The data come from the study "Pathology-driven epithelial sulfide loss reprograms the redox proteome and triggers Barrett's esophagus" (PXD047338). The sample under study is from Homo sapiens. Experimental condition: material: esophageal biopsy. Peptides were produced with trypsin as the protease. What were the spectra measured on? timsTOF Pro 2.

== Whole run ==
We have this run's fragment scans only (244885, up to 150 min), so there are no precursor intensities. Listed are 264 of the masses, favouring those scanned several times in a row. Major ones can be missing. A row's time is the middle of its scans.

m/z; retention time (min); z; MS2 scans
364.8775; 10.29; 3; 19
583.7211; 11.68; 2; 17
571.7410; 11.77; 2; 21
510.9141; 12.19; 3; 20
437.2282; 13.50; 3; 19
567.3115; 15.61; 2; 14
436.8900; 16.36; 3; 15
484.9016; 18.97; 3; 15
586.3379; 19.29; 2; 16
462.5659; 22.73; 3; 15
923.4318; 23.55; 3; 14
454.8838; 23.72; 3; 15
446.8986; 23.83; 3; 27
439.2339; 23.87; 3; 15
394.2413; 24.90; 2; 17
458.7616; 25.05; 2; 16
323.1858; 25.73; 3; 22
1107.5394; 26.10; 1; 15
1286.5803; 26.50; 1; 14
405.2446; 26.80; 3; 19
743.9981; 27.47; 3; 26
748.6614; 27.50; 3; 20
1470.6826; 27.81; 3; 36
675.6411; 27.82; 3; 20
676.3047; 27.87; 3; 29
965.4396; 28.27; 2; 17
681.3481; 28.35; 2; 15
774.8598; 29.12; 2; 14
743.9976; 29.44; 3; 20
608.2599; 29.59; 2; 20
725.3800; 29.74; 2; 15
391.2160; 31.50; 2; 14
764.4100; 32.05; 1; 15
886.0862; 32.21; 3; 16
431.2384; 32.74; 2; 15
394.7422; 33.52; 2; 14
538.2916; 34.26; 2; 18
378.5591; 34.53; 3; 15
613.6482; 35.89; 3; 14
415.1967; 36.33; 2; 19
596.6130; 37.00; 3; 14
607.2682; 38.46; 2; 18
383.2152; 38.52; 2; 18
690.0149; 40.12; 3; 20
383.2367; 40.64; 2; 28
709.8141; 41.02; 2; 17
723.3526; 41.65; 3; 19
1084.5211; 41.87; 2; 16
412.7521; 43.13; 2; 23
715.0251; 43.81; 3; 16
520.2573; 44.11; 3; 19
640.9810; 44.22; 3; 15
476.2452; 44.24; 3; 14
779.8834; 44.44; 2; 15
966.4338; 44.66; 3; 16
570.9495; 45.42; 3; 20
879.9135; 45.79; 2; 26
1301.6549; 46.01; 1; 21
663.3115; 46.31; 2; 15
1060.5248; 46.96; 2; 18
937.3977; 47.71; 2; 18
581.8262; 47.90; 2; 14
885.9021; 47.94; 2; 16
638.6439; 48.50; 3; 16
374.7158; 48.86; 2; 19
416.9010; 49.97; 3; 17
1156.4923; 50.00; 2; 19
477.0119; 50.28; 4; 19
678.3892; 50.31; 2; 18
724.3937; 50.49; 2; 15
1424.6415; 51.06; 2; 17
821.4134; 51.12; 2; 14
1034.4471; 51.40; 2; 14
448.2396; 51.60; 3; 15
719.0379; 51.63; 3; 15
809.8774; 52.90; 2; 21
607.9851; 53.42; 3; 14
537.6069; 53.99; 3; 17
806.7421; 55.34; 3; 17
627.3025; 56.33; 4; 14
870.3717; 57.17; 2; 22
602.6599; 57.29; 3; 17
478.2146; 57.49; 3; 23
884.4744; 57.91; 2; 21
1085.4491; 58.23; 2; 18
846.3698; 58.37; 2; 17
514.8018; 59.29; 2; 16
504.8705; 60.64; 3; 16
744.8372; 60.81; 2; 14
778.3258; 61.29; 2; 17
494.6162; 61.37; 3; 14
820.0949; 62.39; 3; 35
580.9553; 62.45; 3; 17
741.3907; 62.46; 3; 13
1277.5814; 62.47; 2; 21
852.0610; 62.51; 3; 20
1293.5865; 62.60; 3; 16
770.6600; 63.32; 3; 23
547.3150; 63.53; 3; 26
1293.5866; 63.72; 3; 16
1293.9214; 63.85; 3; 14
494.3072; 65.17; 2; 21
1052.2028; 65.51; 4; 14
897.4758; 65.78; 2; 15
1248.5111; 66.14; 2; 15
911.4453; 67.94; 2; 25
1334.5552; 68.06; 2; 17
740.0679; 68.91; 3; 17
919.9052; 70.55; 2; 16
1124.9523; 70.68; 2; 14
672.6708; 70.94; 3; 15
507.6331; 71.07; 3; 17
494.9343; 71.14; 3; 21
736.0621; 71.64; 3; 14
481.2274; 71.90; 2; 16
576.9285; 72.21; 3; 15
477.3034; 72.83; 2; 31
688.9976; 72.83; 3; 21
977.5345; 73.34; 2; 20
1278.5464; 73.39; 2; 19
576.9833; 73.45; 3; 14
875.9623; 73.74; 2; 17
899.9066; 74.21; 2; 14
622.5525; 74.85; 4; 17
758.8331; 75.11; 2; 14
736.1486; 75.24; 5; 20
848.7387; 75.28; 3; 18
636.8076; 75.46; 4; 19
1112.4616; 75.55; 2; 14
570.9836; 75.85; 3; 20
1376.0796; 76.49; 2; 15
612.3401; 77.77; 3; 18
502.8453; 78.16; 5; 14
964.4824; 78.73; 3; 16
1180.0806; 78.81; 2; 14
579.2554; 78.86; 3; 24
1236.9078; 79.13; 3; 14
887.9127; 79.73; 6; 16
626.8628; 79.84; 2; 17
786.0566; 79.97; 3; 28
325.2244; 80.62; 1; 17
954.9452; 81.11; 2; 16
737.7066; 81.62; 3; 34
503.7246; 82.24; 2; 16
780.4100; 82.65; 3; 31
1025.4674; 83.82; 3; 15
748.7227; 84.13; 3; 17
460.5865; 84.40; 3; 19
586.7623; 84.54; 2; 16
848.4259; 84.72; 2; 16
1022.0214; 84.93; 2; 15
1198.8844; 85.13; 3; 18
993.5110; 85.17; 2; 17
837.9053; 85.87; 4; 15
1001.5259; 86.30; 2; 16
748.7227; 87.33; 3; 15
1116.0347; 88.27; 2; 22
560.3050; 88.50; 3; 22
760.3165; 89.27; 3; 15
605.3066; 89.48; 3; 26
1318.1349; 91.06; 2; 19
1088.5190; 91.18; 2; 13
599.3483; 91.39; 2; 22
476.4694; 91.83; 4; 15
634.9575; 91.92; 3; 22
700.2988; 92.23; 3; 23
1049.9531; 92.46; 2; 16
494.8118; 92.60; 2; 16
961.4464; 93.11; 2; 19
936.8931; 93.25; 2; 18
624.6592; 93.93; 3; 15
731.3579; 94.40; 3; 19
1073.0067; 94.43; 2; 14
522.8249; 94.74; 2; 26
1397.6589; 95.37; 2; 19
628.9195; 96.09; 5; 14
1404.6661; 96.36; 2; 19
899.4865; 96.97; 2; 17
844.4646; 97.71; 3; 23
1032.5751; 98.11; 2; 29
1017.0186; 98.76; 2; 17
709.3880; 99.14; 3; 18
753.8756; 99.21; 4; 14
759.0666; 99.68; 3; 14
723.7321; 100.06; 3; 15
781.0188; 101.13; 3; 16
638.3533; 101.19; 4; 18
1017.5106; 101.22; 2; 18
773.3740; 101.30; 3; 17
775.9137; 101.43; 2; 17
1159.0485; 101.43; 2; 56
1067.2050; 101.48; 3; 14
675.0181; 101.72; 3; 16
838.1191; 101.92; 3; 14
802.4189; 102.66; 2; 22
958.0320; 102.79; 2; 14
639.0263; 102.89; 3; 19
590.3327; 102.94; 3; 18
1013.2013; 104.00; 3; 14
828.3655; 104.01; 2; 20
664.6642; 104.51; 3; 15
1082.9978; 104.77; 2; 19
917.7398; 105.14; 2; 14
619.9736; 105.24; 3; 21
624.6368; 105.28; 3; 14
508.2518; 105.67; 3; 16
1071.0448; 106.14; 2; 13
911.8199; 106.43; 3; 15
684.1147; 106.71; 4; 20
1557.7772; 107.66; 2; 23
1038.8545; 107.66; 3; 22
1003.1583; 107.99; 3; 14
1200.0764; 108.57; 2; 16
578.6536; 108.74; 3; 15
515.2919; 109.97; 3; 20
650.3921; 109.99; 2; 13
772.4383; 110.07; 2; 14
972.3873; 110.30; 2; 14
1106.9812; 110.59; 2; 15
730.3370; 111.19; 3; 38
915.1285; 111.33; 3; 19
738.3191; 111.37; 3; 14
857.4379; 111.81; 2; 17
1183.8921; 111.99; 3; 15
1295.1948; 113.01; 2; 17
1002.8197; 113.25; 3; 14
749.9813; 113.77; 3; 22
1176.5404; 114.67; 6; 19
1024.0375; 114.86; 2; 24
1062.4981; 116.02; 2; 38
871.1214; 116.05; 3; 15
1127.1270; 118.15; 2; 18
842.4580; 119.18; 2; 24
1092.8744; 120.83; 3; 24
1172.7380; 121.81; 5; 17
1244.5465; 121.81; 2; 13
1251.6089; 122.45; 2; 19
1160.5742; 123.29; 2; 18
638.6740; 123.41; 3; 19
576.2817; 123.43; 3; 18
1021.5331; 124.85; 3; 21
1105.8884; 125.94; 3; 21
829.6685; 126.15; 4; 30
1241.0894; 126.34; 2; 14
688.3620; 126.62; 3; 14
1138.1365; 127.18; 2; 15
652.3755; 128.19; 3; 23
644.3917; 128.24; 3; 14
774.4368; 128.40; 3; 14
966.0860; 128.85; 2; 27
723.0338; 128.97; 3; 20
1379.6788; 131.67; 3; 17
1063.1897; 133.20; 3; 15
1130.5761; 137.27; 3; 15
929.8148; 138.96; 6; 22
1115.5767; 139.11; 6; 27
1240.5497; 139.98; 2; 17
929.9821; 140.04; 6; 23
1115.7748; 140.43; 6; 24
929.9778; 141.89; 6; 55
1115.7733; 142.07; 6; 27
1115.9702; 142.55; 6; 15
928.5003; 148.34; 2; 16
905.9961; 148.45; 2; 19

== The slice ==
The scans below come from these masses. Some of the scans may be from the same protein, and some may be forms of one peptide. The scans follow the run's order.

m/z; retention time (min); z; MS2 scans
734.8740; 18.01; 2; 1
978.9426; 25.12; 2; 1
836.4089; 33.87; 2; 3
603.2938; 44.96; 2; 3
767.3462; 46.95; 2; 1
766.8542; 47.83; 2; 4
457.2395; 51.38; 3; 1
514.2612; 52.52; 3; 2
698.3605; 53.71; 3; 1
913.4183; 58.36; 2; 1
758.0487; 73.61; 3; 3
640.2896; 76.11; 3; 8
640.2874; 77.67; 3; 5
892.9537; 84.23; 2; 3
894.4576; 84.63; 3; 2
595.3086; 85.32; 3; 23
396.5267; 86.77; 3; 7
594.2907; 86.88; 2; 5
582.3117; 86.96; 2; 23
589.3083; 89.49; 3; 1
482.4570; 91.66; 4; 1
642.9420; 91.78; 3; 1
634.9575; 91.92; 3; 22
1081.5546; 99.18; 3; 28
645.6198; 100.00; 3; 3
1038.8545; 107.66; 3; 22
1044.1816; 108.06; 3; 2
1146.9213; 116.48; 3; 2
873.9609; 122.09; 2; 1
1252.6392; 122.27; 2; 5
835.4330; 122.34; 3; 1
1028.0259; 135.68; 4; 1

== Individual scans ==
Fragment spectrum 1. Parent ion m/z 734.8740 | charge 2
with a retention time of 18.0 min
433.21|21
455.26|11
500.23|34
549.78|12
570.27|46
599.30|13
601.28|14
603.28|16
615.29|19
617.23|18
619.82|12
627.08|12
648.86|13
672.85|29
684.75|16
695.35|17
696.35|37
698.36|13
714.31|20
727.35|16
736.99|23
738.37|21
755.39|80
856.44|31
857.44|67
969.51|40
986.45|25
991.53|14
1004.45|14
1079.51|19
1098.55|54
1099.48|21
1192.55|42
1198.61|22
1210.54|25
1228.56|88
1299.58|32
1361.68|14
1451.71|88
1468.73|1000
Proposed sequence: DGVVEITGKHEER
Posterior probability: 99%
Peak identities: y3 at 433.21 | b5 at 500.23 | y9 2+ at 549.78 | y4 at 570.27 | y10 2+ at 599.30 | y11 2+ at 648.86 | b7-H2O at 696.35 | y5 at 698.36 | y6-NH3 at 738.37 | y6 at 755.39 | y7 at 856.44 | y8 at 969.51 | y9 at 1098.55

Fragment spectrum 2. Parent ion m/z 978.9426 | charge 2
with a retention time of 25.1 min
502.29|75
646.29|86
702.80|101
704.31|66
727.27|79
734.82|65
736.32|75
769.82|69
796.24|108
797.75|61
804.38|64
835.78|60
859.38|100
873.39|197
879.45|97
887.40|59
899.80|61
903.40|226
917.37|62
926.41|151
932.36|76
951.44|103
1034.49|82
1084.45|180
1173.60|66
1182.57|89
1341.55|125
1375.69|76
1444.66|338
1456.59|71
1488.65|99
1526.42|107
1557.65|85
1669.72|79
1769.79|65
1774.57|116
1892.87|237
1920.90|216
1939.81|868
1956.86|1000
Proposed sequence: STVLTNGEAAM(ox)QSSNSESK
Posterior probability: 60%
Other contenders: none of these (confidence 40%)
Peak identities: b5 at 502.29 | y15-H2O 2+ at 769.82 | y18-H2O 2+ at 926.41 | y10 at 1084.45 | y13 at 1341.55 | y16 at 1669.72

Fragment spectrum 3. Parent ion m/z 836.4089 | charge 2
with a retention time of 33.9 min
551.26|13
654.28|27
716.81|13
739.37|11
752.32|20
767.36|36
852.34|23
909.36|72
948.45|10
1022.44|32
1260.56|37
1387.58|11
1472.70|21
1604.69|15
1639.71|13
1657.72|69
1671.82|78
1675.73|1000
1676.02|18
Proposed sequence: AQLGGPEAAKSDETAAK(fo)
Posterior probability: 25%
Other contenders: AQLGGPEAAK(fo)SDETAAK (confidence 10%); none of these (confidence 65%)
Peak identities (first sequence): y9 at 948.45 | y15 at 1472.70 | p at 1671.82

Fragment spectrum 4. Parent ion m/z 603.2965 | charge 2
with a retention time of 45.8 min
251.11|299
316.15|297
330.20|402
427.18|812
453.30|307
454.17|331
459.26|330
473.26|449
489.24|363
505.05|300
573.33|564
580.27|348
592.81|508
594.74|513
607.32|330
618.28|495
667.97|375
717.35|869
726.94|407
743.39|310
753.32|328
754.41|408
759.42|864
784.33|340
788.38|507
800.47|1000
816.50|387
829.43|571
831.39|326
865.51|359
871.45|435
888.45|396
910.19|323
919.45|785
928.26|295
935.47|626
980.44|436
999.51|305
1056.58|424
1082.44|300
Proposed sequence: GNVFAVEAENR
Posterior probability: 99%
Peak identities: b5 at 489.24 | y5 at 618.28 | b7 at 717.35 | b8 at 788.38 | y8 at 935.47

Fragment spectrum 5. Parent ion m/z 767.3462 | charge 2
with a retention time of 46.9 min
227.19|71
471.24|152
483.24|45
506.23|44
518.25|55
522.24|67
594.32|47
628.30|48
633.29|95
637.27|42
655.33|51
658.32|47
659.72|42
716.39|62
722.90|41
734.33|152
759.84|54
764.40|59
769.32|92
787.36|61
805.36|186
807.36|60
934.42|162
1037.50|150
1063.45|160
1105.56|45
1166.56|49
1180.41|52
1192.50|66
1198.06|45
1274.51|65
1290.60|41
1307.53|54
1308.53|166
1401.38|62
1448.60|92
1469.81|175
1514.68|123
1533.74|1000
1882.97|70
Proposed sequence: LLDEEEATDN(deam)DLR
Posterior probability: 95%
Peak identities: b4 at 471.24 | y4 at 518.25 | y5 at 633.29 | y6 at 734.33 | y7-H2O at 787.36 | y7 at 805.36 | y8 at 934.42 | y9 at 1063.45 | y10 at 1192.50 | y11 at 1307.53

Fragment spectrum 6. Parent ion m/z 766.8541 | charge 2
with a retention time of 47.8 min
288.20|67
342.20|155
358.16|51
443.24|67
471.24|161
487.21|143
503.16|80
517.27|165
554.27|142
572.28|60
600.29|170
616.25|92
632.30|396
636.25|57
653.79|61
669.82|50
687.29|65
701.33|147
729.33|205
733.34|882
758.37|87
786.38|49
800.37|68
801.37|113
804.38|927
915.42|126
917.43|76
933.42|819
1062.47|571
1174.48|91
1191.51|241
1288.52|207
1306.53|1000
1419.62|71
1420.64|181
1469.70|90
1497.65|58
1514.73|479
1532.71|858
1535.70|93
Compared with scan 5, the neutral mass is about 0.98 Da lighter. The peaks in common include scan 5's b4. Moved by the same mass: that scan's y4 to 517.27, y5 to 632.30, y6 to 733.34, y7 to 804.38, y8 to 933.42.
Proposed sequence: LLDEEEATDNDLR
Posterior probability: 99%
Peak identities: y2 at 288.20 | b3 at 342.20 | LDE internal at 358.16 | a4 at 443.24 | b4 at 471.24 | DEEE internal at 503.16 | y4 at 517.27 | b5 at 600.29 | y5 at 632.30 | b6 at 729.33 | y6 at 733.34 | y7-H2O at 786.38 | b7 at 800.37 | y7 at 804.38 | y8-H2O at 915.42 | y8 at 933.42 | y9 at 1062.47 | y10-NH3 at 1174.48 | y10 at 1191.51 | y11-H2O at 1288.52 | y11 at 1306.53 | y12 at 1419.62 | p at 1532.71

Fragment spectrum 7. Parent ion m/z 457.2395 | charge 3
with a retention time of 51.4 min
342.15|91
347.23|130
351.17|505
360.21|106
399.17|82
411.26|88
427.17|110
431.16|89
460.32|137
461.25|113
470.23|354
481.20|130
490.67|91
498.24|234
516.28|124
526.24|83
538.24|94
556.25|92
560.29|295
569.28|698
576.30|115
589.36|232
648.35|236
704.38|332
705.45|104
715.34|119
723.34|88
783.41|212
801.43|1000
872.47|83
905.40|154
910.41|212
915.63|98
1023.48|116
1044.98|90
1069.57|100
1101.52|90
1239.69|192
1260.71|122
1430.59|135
Proposed sequence: VNHFAPDELTVK
Posterior probability: 99%
Peak identities: y3 at 347.23 | b3 at 351.17 | y4 at 460.32 | b4 at 498.24 | b5 at 569.28 | y5 at 589.36 | y6 at 704.38 | y7-H2O at 783.41 | y7 at 801.43 | y8 at 872.47 | b8 at 910.41 | b9 at 1023.48

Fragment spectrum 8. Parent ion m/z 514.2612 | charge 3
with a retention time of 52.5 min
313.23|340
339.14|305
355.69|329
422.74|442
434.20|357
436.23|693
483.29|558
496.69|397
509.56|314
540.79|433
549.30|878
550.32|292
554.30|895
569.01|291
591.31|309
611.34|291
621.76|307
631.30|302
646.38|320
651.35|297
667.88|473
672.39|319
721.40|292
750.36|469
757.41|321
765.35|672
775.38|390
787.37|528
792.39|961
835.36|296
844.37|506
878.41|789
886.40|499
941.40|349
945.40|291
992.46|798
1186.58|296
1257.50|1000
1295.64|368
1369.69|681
Proposed sequence: LDKYAASENIFNR
Posterior probability: 90%
Peak identities: y3 at 436.23 | y4 at 549.30 | b5 at 591.31 | y6-NH3 at 775.38 | y6 at 792.39 | b8 at 878.41 | b9 at 992.46 | y11-NH3 at 1295.64

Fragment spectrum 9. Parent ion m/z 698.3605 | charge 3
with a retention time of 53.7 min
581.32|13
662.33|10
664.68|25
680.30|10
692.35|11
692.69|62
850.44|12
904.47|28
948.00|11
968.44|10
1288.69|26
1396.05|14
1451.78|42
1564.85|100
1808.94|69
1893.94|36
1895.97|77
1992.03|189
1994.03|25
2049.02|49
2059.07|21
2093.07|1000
Proposed sequence: TPSNELYKPLRAEGTNFR
Posterior probability: 90%
Peak identities: y17 3+ at 664.68 | p-H2O 3+ at 692.35 | p-NH3 3+ at 692.69 | y15 2+ at 904.47 | y16 2+ at 948.00 | y11 at 1288.69 | y12 at 1451.78 | y13 at 1564.85 | y17 at 1992.03 | p at 2093.07

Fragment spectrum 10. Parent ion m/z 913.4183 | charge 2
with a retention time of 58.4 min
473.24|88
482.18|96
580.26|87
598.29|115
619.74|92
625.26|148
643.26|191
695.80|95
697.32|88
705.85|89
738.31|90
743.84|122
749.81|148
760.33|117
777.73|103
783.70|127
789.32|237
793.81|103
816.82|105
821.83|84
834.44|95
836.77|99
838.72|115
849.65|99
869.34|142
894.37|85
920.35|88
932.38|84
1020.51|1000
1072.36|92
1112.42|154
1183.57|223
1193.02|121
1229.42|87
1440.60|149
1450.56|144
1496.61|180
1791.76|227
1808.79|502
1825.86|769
Proposed sequence: EGGGN(deam)NLYGEEM(ox)VQALK
Posterior probability: 60%
Other contenders: EGGGNN(deam)LYGEEM(ox)VQALK (confidence 15%); none of these (confidence 25%)
Peak identities (first sequence): y8-H2O 2+ at 473.24 | b7-H2O at 625.26 | b7 at 643.26 | y12 2+ at 705.85 | b8-NH3 at 789.32 | y7 at 834.44 | y9 at 1020.51 | y10 at 1183.57

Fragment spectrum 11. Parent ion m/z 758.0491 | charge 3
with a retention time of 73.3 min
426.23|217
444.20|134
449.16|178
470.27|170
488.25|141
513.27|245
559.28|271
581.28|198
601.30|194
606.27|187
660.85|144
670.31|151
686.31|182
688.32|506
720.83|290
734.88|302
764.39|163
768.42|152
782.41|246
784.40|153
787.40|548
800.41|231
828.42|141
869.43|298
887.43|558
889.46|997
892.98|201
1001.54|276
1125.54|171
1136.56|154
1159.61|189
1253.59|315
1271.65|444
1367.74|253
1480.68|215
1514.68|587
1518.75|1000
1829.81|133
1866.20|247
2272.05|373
Proposed sequence: PTQVSSSLSPEGTLTVEAPM(ox)PK
Posterior probability: 75%
Other contenders: PTQVSSSLSPEGTLTVEAP(ox)MPK (confidence 5%); PTQVSSSLSPEGTLTVEAPMP(ox)K (confidence 5%)
Peak identities (first sequence): b4 at 426.23 | y4 at 488.25 | b5 at 513.27 | y5 at 559.28 | b7-NH3 at 670.31 | y6 at 688.32 | b8-H2O at 782.41 | y15-H2O 2+ at 784.40 | y7 at 787.40 | b8 at 800.41 | y16-NH3 2+ at 828.42 | b9-H2O at 869.43 | b9 at 887.43 | y9 at 1001.54 | y11 at 1159.61 | b13-H2O at 1253.59

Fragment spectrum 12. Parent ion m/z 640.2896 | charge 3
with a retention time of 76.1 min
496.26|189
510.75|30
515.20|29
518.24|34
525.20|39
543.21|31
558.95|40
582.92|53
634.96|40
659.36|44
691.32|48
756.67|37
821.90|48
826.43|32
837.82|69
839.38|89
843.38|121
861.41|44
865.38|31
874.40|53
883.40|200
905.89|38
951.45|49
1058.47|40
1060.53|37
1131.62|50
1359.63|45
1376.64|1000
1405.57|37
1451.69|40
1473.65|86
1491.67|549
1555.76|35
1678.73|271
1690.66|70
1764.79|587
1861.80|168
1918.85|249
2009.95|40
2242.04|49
Proposed sequence: GPSWDPFRDW(ox)YPHSR
Posterior probability: 40%
Other contenders: none of these (confidence 60%)
Peak identities: y4 at 496.26 | b5-H2O at 525.20 | b5 at 543.21 | y12 2+ at 839.38 | y6-H2O at 843.38 | y6 at 861.41 | y13-NH3 2+ at 874.40 | b9 at 1058.47 | y10-NH3 at 1359.63 | y10 at 1376.64 | y11-H2O at 1473.65 | y11 at 1491.67 | y13 at 1764.79 | p at 1918.85

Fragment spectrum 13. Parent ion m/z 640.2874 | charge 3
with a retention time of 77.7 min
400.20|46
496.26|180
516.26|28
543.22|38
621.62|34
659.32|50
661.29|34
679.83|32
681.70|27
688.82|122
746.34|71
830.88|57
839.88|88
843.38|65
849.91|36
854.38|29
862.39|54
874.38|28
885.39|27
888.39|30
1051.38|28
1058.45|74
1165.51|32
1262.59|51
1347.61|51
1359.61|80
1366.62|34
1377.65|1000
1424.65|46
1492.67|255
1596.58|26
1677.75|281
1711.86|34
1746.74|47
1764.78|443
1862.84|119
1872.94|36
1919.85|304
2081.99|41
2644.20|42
Proposed sequence: GPSWDPFRDW(ox)YPHSR
Posterior probability: 40%
Other contenders: none of these (confidence 60%)
Peak identities: y4 at 496.26 | DPFR internal at 516.26 | b5 at 543.22 | y5 at 659.32 | y10-H2O 2+ at 679.83 | y10 2+ at 688.82 | y11 2+ at 746.34 | y12-NH3 2+ at 830.88 | y6-H2O at 843.38 | y13-NH3 2+ at 874.38 | b9 at 1058.45 | y9-NH3 at 1262.59 | y10-NH3 at 1359.61 | y12 at 1677.75 | y13-H2O at 1746.74 | y13 at 1764.78

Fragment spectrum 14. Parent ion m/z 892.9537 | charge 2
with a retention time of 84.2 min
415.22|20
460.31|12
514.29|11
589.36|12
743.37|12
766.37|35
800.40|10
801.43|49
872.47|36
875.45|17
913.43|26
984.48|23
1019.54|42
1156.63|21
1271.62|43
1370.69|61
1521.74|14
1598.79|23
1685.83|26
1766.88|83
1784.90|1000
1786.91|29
Relative to scan 7, the neutral mass is about 415.20 Da heavier. Recurring here: scan 7's y4, y5, y7 and y8. Moved by the same mass: that scan's b3 to 766.37 (b7 here), b4 to 913.43 (b8 here), b5 to 984.48 (b9 here).
Proposed sequence: VSLDVN(deam)HFAPDELTVK
Posterior probability: 98%
Peak identities: b4 at 415.22 | y4 at 460.31 | b5 at 514.29 | y5 at 589.36 | y13 2+ at 743.37 | b7 at 766.37 | y7 at 801.43 | y8 at 872.47 | b8 at 913.43 | b9 at 984.48 | y9 at 1019.54 | y11 at 1271.62 | y12 at 1370.69 | b14-H2O at 1521.74 | y14 at 1598.79 | y15 at 1685.83 | p at 1784.90

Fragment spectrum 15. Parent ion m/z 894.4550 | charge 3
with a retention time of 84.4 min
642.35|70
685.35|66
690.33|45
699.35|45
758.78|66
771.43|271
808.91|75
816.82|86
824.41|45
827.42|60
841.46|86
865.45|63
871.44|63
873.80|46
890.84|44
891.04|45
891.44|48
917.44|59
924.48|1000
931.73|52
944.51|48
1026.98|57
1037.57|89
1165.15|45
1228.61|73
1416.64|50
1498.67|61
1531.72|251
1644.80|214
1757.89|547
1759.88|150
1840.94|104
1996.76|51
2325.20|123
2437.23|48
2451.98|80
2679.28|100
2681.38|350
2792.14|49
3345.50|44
Proposed sequence: VQQELSRPGM(ox)LEM(ox)LLPGQPEAVAR
Posterior probability: 90%
Peak identities: y6 at 642.35 | b6 at 685.35 | b7-NH3 at 824.41 | y8 at 827.42 | b7 at 841.46 | y9 at 924.48 | y10 at 1037.57 | b13 at 1531.72 | b14 at 1644.80 | b15 at 1757.89 | y17 at 1840.94 | y22-NH3 at 2437.23 | p at 2681.38

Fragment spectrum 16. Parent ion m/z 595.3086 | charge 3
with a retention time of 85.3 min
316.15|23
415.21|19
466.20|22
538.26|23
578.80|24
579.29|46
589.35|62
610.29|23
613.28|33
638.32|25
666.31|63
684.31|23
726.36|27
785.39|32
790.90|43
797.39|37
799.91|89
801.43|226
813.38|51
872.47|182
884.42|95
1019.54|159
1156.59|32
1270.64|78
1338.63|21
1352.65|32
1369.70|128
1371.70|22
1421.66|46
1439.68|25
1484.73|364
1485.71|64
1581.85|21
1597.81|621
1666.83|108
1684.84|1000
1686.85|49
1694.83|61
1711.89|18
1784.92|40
Against scan 14, the neutral mass is about 0.99 Da lighter. The peaks in common include that scan's b4, y5, y7, y8 and y9. Moved by the same mass: that scan's y11 to 1270.64, y12 to 1369.70, y14 to 1597.81, y15 to 1684.84.
Proposed sequence: VSLDVNHFAPDELTVK
Posterior probability: 99%
Peak identities: SLD internal at 316.15 | b4 at 415.21 | DVNH internal at 466.20 | y10 2+ at 578.80 | y5 at 589.35 | y14-NH3 2+ at 790.90 | y7 at 801.43 | y8 at 872.47 | y9 at 1019.54 | y10 at 1156.59 | y11 at 1270.64 | y12 at 1369.70 | y13 at 1484.73 | y14 at 1597.81 | y15-H2O at 1666.83 | y15 at 1684.84

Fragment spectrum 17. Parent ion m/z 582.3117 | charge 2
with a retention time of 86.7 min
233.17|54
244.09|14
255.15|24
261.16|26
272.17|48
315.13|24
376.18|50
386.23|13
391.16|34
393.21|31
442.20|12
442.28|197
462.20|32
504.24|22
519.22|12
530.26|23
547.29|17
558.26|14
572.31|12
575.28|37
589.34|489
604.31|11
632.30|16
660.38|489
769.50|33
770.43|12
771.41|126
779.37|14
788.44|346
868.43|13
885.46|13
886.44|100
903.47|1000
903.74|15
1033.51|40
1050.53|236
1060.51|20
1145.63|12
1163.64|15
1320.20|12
Proposed sequence: LFDQAFGLPR
Posterior probability: 99%
Peak identities: a2 at 233.17 | DQ internal at 244.09 | y2-NH3 at 255.15 | b2 at 261.16 | y2 at 272.17 | DQA internal at 315.13 | b3 at 376.18 | FDQ internal at 391.16 | y4 at 442.28 | FDQA internal at 462.20 | b4 at 504.24 | a5 at 547.29 | b5-NH3 at 558.26 | y5-NH3 at 572.31 | b5 at 575.28 | y5 at 589.34 | y6 at 660.38 | y7-NH3 at 771.41 | b7 at 779.37 | y7 at 788.44 | y8-H2O at 885.46 | y8-NH3 at 886.44 | y8 at 903.47 | y9-NH3 at 1033.51 | y9 at 1050.53

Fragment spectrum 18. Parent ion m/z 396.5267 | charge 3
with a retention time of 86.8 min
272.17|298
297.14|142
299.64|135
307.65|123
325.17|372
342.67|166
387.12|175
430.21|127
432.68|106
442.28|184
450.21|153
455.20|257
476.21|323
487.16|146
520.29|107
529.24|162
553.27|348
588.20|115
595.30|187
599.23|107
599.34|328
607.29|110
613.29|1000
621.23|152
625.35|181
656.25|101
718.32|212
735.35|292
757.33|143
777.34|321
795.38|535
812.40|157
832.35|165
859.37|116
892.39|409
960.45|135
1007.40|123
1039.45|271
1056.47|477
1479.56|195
Proposed sequence: unassigned

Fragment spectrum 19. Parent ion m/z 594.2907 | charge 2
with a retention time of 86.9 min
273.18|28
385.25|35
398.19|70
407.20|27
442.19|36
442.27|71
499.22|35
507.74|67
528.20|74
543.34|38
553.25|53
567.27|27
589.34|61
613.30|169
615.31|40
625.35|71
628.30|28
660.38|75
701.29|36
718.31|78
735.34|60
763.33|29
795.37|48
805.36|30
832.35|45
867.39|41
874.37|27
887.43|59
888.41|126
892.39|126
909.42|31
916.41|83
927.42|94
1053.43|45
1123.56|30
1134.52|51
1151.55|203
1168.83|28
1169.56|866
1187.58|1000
Proposed sequence: LFDQAFGLPR, carrying an aluminium ion in place of three protons (+23.958 Da) at an undetermined site
Posterior probability: 40%
Other contenders: none of these (confidence 60%)
Peak identities: y3 at 385.25 | y4 at 442.27 | b4 at 528.20 | y5 at 589.34 | y6 at 660.38 | a8 at 888.41 | y8-H2O at 909.42 | b8 at 916.41 | y8 at 927.42

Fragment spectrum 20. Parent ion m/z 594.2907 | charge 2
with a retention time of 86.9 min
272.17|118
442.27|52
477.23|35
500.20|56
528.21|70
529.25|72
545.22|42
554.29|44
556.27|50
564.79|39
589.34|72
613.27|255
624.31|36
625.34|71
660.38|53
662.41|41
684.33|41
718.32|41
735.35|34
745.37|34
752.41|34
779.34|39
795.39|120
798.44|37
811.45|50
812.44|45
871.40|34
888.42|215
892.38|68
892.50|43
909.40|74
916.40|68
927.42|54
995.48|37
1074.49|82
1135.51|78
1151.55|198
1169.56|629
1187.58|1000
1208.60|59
Relative to scan 17, this peptide measures about 23.96 Da heavier. The peaks in common include that scan's y2, y4, y5 and y6. Moved by the same mass: scan 17's b4 to 528.21, y8 to 927.42, y9 to 1074.49.
Proposed sequence: LFDQAFGLPR plus an aluminium ion in place of three protons (+23.958 Da), site not determined
Posterior probability: 90%
Peak identities: y2 at 272.17 | y4 at 442.27 | a4 at 500.20 | b4 at 528.21 | y9-NH3 2+ at 529.25 | y5 at 589.34 | y6 at 660.38 | a8 at 888.42 | b8 at 916.40 | y8 at 927.42 | y9 at 1074.49 | p at 1187.58

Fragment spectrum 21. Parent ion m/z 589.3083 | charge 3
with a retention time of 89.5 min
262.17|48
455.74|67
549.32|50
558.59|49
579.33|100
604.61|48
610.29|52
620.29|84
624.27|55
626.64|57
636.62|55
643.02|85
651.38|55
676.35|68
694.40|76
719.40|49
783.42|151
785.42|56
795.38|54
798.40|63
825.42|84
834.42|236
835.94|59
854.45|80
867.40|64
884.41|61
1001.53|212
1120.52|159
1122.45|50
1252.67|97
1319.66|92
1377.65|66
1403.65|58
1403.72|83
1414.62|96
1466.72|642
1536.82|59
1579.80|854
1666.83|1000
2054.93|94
Proposed sequence: VSLDVNHFAPD(-h2o)ELTVK
Posterior probability: 15%
Other contenders: VSLDVNHFAPDELT(-h2o)VK (confidence 10%); VSLDVNHFAPDE(-h2o)LTVK (confidence 10%); none of these (confidence 65%)
Peak identities (first sequence): y12 2+ at 676.35 | y7 at 783.42 | y9 at 1001.53 | y13 at 1466.72 | y14 at 1579.80 | y15 at 1666.83

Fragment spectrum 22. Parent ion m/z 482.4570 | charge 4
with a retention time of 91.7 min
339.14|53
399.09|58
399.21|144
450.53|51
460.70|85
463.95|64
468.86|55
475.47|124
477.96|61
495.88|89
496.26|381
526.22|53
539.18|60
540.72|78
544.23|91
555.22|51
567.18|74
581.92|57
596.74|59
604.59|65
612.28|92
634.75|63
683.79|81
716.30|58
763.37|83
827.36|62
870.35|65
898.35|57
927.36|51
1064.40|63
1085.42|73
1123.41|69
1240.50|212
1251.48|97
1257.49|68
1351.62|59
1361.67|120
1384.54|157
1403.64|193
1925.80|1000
Proposed sequence: GPSWDPFRDWYPHSR with an aluminium ion in place of three protons (+23.958 Da) (unlocalised)
Posterior probability: 40%
Other contenders: none of these (confidence 60%)
Peak identities: y3 at 399.21 | p-H2O 4+ at 477.96 | y4 at 496.26 | a5 at 539.18 | b5 at 567.18 | b10 2+ at 634.75 | b11 2+ at 716.30 | b9-H2O at 1064.40 | b10-NH3 at 1251.48

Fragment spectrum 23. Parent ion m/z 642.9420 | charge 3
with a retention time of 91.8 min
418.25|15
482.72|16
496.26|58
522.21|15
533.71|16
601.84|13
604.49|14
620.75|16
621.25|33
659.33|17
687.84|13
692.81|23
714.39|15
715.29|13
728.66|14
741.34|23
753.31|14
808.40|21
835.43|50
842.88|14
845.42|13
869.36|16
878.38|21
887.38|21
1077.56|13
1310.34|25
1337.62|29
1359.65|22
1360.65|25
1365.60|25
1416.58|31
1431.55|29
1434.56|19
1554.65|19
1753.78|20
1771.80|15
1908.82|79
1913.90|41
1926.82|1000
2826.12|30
Proposed sequence: GPSWDPFRDWYPHSR, carrying an aluminium ion in place of three protons (+23.958 Da) at an undetermined site
Posterior probability: 40%
Other contenders: none of these (confidence 60%)
Peak identities: y4 at 496.26 | y5 at 659.33 | y10 2+ at 692.81 | y6 at 845.42 | y13-NH3 2+ at 878.38 | b11 at 1431.55 | p at 1926.82

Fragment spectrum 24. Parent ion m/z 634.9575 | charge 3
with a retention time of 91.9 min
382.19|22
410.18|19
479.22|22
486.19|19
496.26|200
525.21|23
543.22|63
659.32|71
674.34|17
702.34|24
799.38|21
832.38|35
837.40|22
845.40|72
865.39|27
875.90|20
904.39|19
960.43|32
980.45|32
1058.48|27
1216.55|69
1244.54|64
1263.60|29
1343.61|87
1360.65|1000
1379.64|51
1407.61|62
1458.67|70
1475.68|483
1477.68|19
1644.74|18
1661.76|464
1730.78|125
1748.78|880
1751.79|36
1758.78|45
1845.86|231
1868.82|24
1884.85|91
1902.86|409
Proposed sequence: GPSWDPFRDWYPHSR
Posterior probability: 99%
Peak identities: y3-NH3 at 382.19 | b4-H2O at 410.18 | PSWD internal at 486.19 | y4 at 496.26 | b5-H2O at 525.21 | b5 at 543.22 | y5 at 659.32 | y6 at 845.40 | PFRDWY internal at 865.39 | y7 at 960.43 | b9 at 1058.48 | a10 at 1216.55 | b10 at 1244.54 | y9 at 1263.60 | y10-NH3 at 1343.61 | y10 at 1360.65 | b11 at 1407.61 | y11-NH3 at 1458.67 | y11 at 1475.68 | y12-NH3 at 1644.74 | y12 at 1661.76 | y13-H2O at 1730.78 | y13 at 1748.78 | y14 at 1845.86 | p at 1902.86

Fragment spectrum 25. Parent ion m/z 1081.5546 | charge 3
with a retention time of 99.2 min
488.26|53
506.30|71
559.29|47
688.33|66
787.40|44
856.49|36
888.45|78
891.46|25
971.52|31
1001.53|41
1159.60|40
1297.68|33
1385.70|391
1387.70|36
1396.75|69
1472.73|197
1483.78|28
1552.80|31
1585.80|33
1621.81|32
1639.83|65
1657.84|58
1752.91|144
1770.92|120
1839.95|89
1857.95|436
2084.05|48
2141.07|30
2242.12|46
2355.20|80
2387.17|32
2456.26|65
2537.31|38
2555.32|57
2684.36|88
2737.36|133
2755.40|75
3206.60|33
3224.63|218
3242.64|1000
Proposed sequence: KYTLPPGVDPTQVSSSLSPEGTLTVEAPM(ox)PK
Posterior probability: 99%
Peak identities: y4 at 488.26 | b4 at 506.30 | y5 at 559.29 | y6 at 688.33 | y7 at 787.40 | b8 at 856.49 | y8 at 888.45 | b9 at 971.52 | y9 at 1001.53 | y11 at 1159.60 | b12 at 1297.68 | y13 at 1385.70 | b13 at 1396.75 | y14 at 1472.73 | b14 at 1483.78 | b15-H2O at 1552.80 | y15 at 1585.80 | b16-H2O at 1639.83 | b16 at 1657.84 | b17-H2O at 1752.91 | b17 at 1770.92 | b18-H2O at 1839.95 | b18 at 1857.95 | b20 at 2084.05 | b21 at 2141.07 | b22 at 2242.12 | b23 at 2355.20 | y23 at 2387.17 | b24 at 2456.26 | b25-H2O at 2537.31 | b25 at 2555.32 | b26 at 2684.36 | y27 at 2737.36 | b27 at 2755.40 | p at 3242.64

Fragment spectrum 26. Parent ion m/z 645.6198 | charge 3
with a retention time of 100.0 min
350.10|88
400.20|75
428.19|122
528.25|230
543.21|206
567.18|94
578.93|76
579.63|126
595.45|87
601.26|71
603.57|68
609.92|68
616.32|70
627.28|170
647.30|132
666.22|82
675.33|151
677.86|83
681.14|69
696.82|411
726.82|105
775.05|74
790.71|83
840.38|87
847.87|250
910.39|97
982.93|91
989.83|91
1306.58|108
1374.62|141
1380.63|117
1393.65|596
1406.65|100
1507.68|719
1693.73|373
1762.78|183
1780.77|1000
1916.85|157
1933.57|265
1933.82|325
Proposed sequence: no confident match

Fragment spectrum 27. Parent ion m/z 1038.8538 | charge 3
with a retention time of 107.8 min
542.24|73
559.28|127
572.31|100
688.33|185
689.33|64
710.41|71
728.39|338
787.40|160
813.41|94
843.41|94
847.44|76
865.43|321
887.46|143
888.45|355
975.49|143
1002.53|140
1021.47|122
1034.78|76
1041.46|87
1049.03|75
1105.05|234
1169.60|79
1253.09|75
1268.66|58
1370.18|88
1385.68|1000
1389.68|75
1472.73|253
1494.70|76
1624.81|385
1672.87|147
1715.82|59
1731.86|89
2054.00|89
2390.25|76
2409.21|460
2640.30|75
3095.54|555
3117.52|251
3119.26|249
Relative to scan 25, this peptide measures about 128.10 Da lighter. Shared peaks include scan 25's y5, y6, y7, y8, y13 and y14. Moved by the same mass: that scan's b8 to 728.39 (b7 here), b9 to 843.41 (b8 here), b12 to 1169.60 (b11 here), b13 to 1268.66 (b12 here).
Proposed sequence: YTLPPGVDPTQVSSSLSPEGTLTVEAPM(ox)PK
Posterior probability: 90%
Peak identities: y5 at 559.28 | b5 at 572.31 | y6 at 688.33 | b7 at 728.39 | y7 at 787.40 | b8 at 843.41 | y8 at 888.45 | b11 at 1169.60 | b12 at 1268.66 | y13 at 1385.68 | y14 at 1472.73 | b16-H2O at 1624.81 | y16 at 1672.87 | b24-H2O at 2409.21 | y26 at 2640.30

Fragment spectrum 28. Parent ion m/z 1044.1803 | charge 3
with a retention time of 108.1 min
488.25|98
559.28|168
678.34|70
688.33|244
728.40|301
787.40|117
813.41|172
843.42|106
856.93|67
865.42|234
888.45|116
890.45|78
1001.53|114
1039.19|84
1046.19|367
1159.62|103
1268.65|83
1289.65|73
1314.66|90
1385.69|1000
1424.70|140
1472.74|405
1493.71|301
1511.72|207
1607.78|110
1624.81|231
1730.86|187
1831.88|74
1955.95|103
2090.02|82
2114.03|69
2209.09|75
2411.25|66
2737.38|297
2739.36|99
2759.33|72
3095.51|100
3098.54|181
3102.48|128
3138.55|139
Proposed sequence: no reliable match

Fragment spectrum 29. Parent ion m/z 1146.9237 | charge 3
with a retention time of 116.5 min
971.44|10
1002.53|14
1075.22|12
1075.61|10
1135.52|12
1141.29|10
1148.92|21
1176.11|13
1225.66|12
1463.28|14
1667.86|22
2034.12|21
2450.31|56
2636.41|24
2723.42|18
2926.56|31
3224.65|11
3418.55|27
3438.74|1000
Proposed sequence: SQWLGGSSWPGYVRPLPPAAIESPAVAAPAYSR
Posterior probability: 60%
Other contenders: none of these (confidence 40%)
Peak identities: b9-H2O at 971.44 | y10 at 1002.53 | y31 3+ at 1075.22 | y24 2+ at 1225.66 | y17 at 1667.86 | y20 at 2034.12 | y24 at 2450.31 | y25 at 2636.41 | y26 at 2723.42 | p at 3438.74

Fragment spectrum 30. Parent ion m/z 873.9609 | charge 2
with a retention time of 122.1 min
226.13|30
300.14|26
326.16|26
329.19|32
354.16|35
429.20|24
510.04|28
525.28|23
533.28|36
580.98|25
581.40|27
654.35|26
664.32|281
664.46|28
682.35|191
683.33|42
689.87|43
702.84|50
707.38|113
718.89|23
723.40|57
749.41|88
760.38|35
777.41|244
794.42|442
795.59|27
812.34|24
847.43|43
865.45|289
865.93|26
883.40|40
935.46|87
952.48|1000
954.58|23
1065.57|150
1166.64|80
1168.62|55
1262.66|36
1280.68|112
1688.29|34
Proposed sequence: (pyro)-QIEINTISASFGGLASR
Posterior probability: 90%
Peak identities: b3 at 354.16 | y11 2+ at 533.28 | b6-H2O at 664.32 | b6 at 682.35 | y7 at 707.38 | b7-H2O at 777.41 | y8 at 794.42 | y9-H2O at 847.43 | y9 at 865.45 | y10-NH3 at 935.46 | y10 at 952.48 | y11 at 1065.57 | y13-H2O at 1262.66 | y13 at 1280.68

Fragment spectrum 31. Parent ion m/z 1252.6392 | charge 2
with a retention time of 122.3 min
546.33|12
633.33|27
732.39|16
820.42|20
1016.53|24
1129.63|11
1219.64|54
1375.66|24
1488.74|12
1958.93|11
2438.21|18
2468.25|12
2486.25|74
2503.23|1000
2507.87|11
Proposed sequence: FLTALAQDGVINEEALSVTELDR
Posterior probability: 60%
Other contenders: none of these (confidence 40%)
Peak identities: b5 at 546.33 | y5 at 633.33 | y6 at 732.39 | b10 at 1016.53 | b11 at 1129.63 | y12 at 1375.66 | y13 at 1488.74 | y18 at 1958.93

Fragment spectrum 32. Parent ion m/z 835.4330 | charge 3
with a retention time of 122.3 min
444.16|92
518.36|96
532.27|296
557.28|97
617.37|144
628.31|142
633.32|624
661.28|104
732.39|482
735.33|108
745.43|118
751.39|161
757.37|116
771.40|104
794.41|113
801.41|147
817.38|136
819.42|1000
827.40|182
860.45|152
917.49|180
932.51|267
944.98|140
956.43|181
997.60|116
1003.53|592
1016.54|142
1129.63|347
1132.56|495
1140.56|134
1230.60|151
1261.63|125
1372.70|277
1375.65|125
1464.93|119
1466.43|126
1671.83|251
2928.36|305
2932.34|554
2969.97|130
Proposed sequence: FLTALAQDGVINEEALSVTELDR
Posterior probability: 99%
Peak identities: y4 at 532.27 | b6 at 617.37 | y5 at 633.32 | y6 at 732.39 | b7 at 745.43 | y14 2+ at 794.41 | y7-H2O at 801.41 | y7 at 819.42 | b8 at 860.45 | y8 at 932.51 | y9 at 1003.53 | b10 at 1016.54 | b11 at 1129.63 | y11 at 1261.63 | b13 at 1372.70 | y12 at 1375.65

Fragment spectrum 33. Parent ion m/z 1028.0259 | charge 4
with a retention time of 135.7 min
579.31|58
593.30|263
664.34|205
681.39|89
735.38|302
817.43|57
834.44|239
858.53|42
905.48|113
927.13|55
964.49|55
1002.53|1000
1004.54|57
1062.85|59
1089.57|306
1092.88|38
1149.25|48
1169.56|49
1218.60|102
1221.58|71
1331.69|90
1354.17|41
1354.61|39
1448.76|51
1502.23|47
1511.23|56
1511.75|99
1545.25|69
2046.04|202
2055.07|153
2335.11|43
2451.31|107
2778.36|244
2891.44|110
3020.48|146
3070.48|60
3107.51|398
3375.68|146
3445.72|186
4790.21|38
Proposed sequence: LPEEWSQWLGGSSWP(ox)GYVRPLPPAAIESPAVAAPAYSR
Posterior probability: 25%
Other contenders: LPEEWSQWLGGSSW(ox)PGYVRPLPPAAIESPAVAAPAYSR (confidence 10%); none of these (confidence 65%)
Peak identities (first sequence): PPAAIE internal at 579.31 | y5 at 593.30 | y6 at 664.34 | y7 at 735.38 | y8 at 834.44 | y9 at 905.48 | y10 at 1002.53 | y11 at 1089.57 | b9 at 1169.56 | y12 at 1218.60 | b21 2+ at 1221.58 | y13 at 1331.69 | b24 2+ at 1354.17 | b27-NH3 2+ at 1502.23 | b28-H2O 2+ at 1545.25 | b25 at 2778.36 | b26 at 2891.44 | b27 at 3020.48 | b28 at 3107.51 | b32 at 3445.72

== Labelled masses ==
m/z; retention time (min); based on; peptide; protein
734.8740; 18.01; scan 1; DGVVEITGKHEER; HSPB1
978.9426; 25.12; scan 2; STVLTNGEAAM(ox)QSSNSESK (uncertain); DDX18, if the peptide is right
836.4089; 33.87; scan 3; AQLGGPEAAKSDETAAK(fo) (only a guess); HSPB1, if the peptide is right
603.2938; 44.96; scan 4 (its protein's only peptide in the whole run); GNVFAVEAENR; YTHDC2 (rests on one peptide)
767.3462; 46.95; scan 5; LLDEEEATDN(deam)DLR; PDCD6IP
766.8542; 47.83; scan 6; LLDEEEATDNDLR; PDCD6IP
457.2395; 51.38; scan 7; VNHFAPDELTVK; HSPB1
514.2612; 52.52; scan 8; LDKYAASENIFNR; PPP4R1
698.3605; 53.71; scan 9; TPSNELYKPLRAEGTNFR; PDCD6IP
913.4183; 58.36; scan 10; EGGGN(deam)NLYGEEM(ox)VQALK (uncertain); GSS, if the peptide is right
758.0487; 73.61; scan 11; PTQVSSSLSPEGTLTVEAPM(ox)PK (site uncertain); HSPB1
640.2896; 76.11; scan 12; GPSWDPFRDW(ox)YPHSR (only a guess); HSPB1, if the peptide is right
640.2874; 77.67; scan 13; GPSWDPFRDW(ox)YPHSR (only a guess); HSPB1, if the peptide is right
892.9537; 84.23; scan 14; VSLDVN(deam)HFAPDELTVK; HSPB1
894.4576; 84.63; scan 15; VQQELSRPGM(ox)LEM(ox)LLPGQPEAVAR; GSS
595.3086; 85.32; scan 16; VSLDVNHFAPDELTVK; HSPB1
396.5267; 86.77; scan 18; unknown; -
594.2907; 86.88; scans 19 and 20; LFDQAFGLPR and an aluminium ion in place of three protons (+23.958 Da), position not fixed by the fragments; HSPB1
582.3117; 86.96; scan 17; LFDQAFGLPR; HSPB1
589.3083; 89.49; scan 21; VSLDVNHFAPD(-h2o)ELTVK (only a guess); HSPB1, if the peptide is right
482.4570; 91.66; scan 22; GPSWDPFRDWYPHSR with an aluminium ion in place of three protons (+23.958 Da) (unlocalised) (only a guess); HSPB1, if the peptide is right
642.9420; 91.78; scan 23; GPSWDPFRDWYPHSR and an aluminium ion in place of three protons (+23.958 Da), position not fixed by the fragments (only a guess); HSPB1, if the peptide is right
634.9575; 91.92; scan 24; GPSWDPFRDWYPHSR; HSPB1
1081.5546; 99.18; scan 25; KYTLPPGVDPTQVSSSLSPEGTLTVEAPM(ox)PK; HSPB1
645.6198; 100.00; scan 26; unknown; -
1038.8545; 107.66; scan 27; YTLPPGVDPTQVSSSLSPEGTLTVEAPM(ox)PK; HSPB1
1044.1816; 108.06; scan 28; unknown; -
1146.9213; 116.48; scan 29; SQWLGGSSWPGYVRPLPPAAIESPAVAAPAYSR (uncertain); HSPB1, if the peptide is right
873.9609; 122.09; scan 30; (pyro)-QIEINTISASFGGLASR; GSS
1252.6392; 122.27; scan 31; FLTALAQDGVINEEALSVTELDR (uncertain); PDCD6IP, if the peptide is right
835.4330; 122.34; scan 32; FLTALAQDGVINEEALSVTELDR; PDCD6IP
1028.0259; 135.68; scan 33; LPEEWSQWLGGSSWP(ox)GYVRPLPPAAIESPAVAAPAYSR (only a guess); HSPB1, if the peptide is right

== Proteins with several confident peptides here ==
- Scans 1, 7, 11, 14, 16, 17, 20, 24, 25 and 27: 8 peptides of Heat shock protein beta-1 (HSPB1, P04792). These scans cover residues 13-37, 97-112, 115-127 and 141-171 of its 205 residues. Scans 3, 12, 13, 19, 21, 22, 23, 29 and 33 may belong here too.
- Scans 5, 6, 9 and 32: 3 peptides of Programmed cell death 6-interacting protein (PDCD6IP, Q8WUM4). These scans cover residues 457-469, 479-496 and 584-606 of its 868 residues. Scan 31 may belong here too.
- Scans 15 and 30: 2 peptides of Glutathione synthetase (GSS, P48637). These scans cover residues 142-158 and 307-330 of its 474 residues. Scan 10 may belong here too.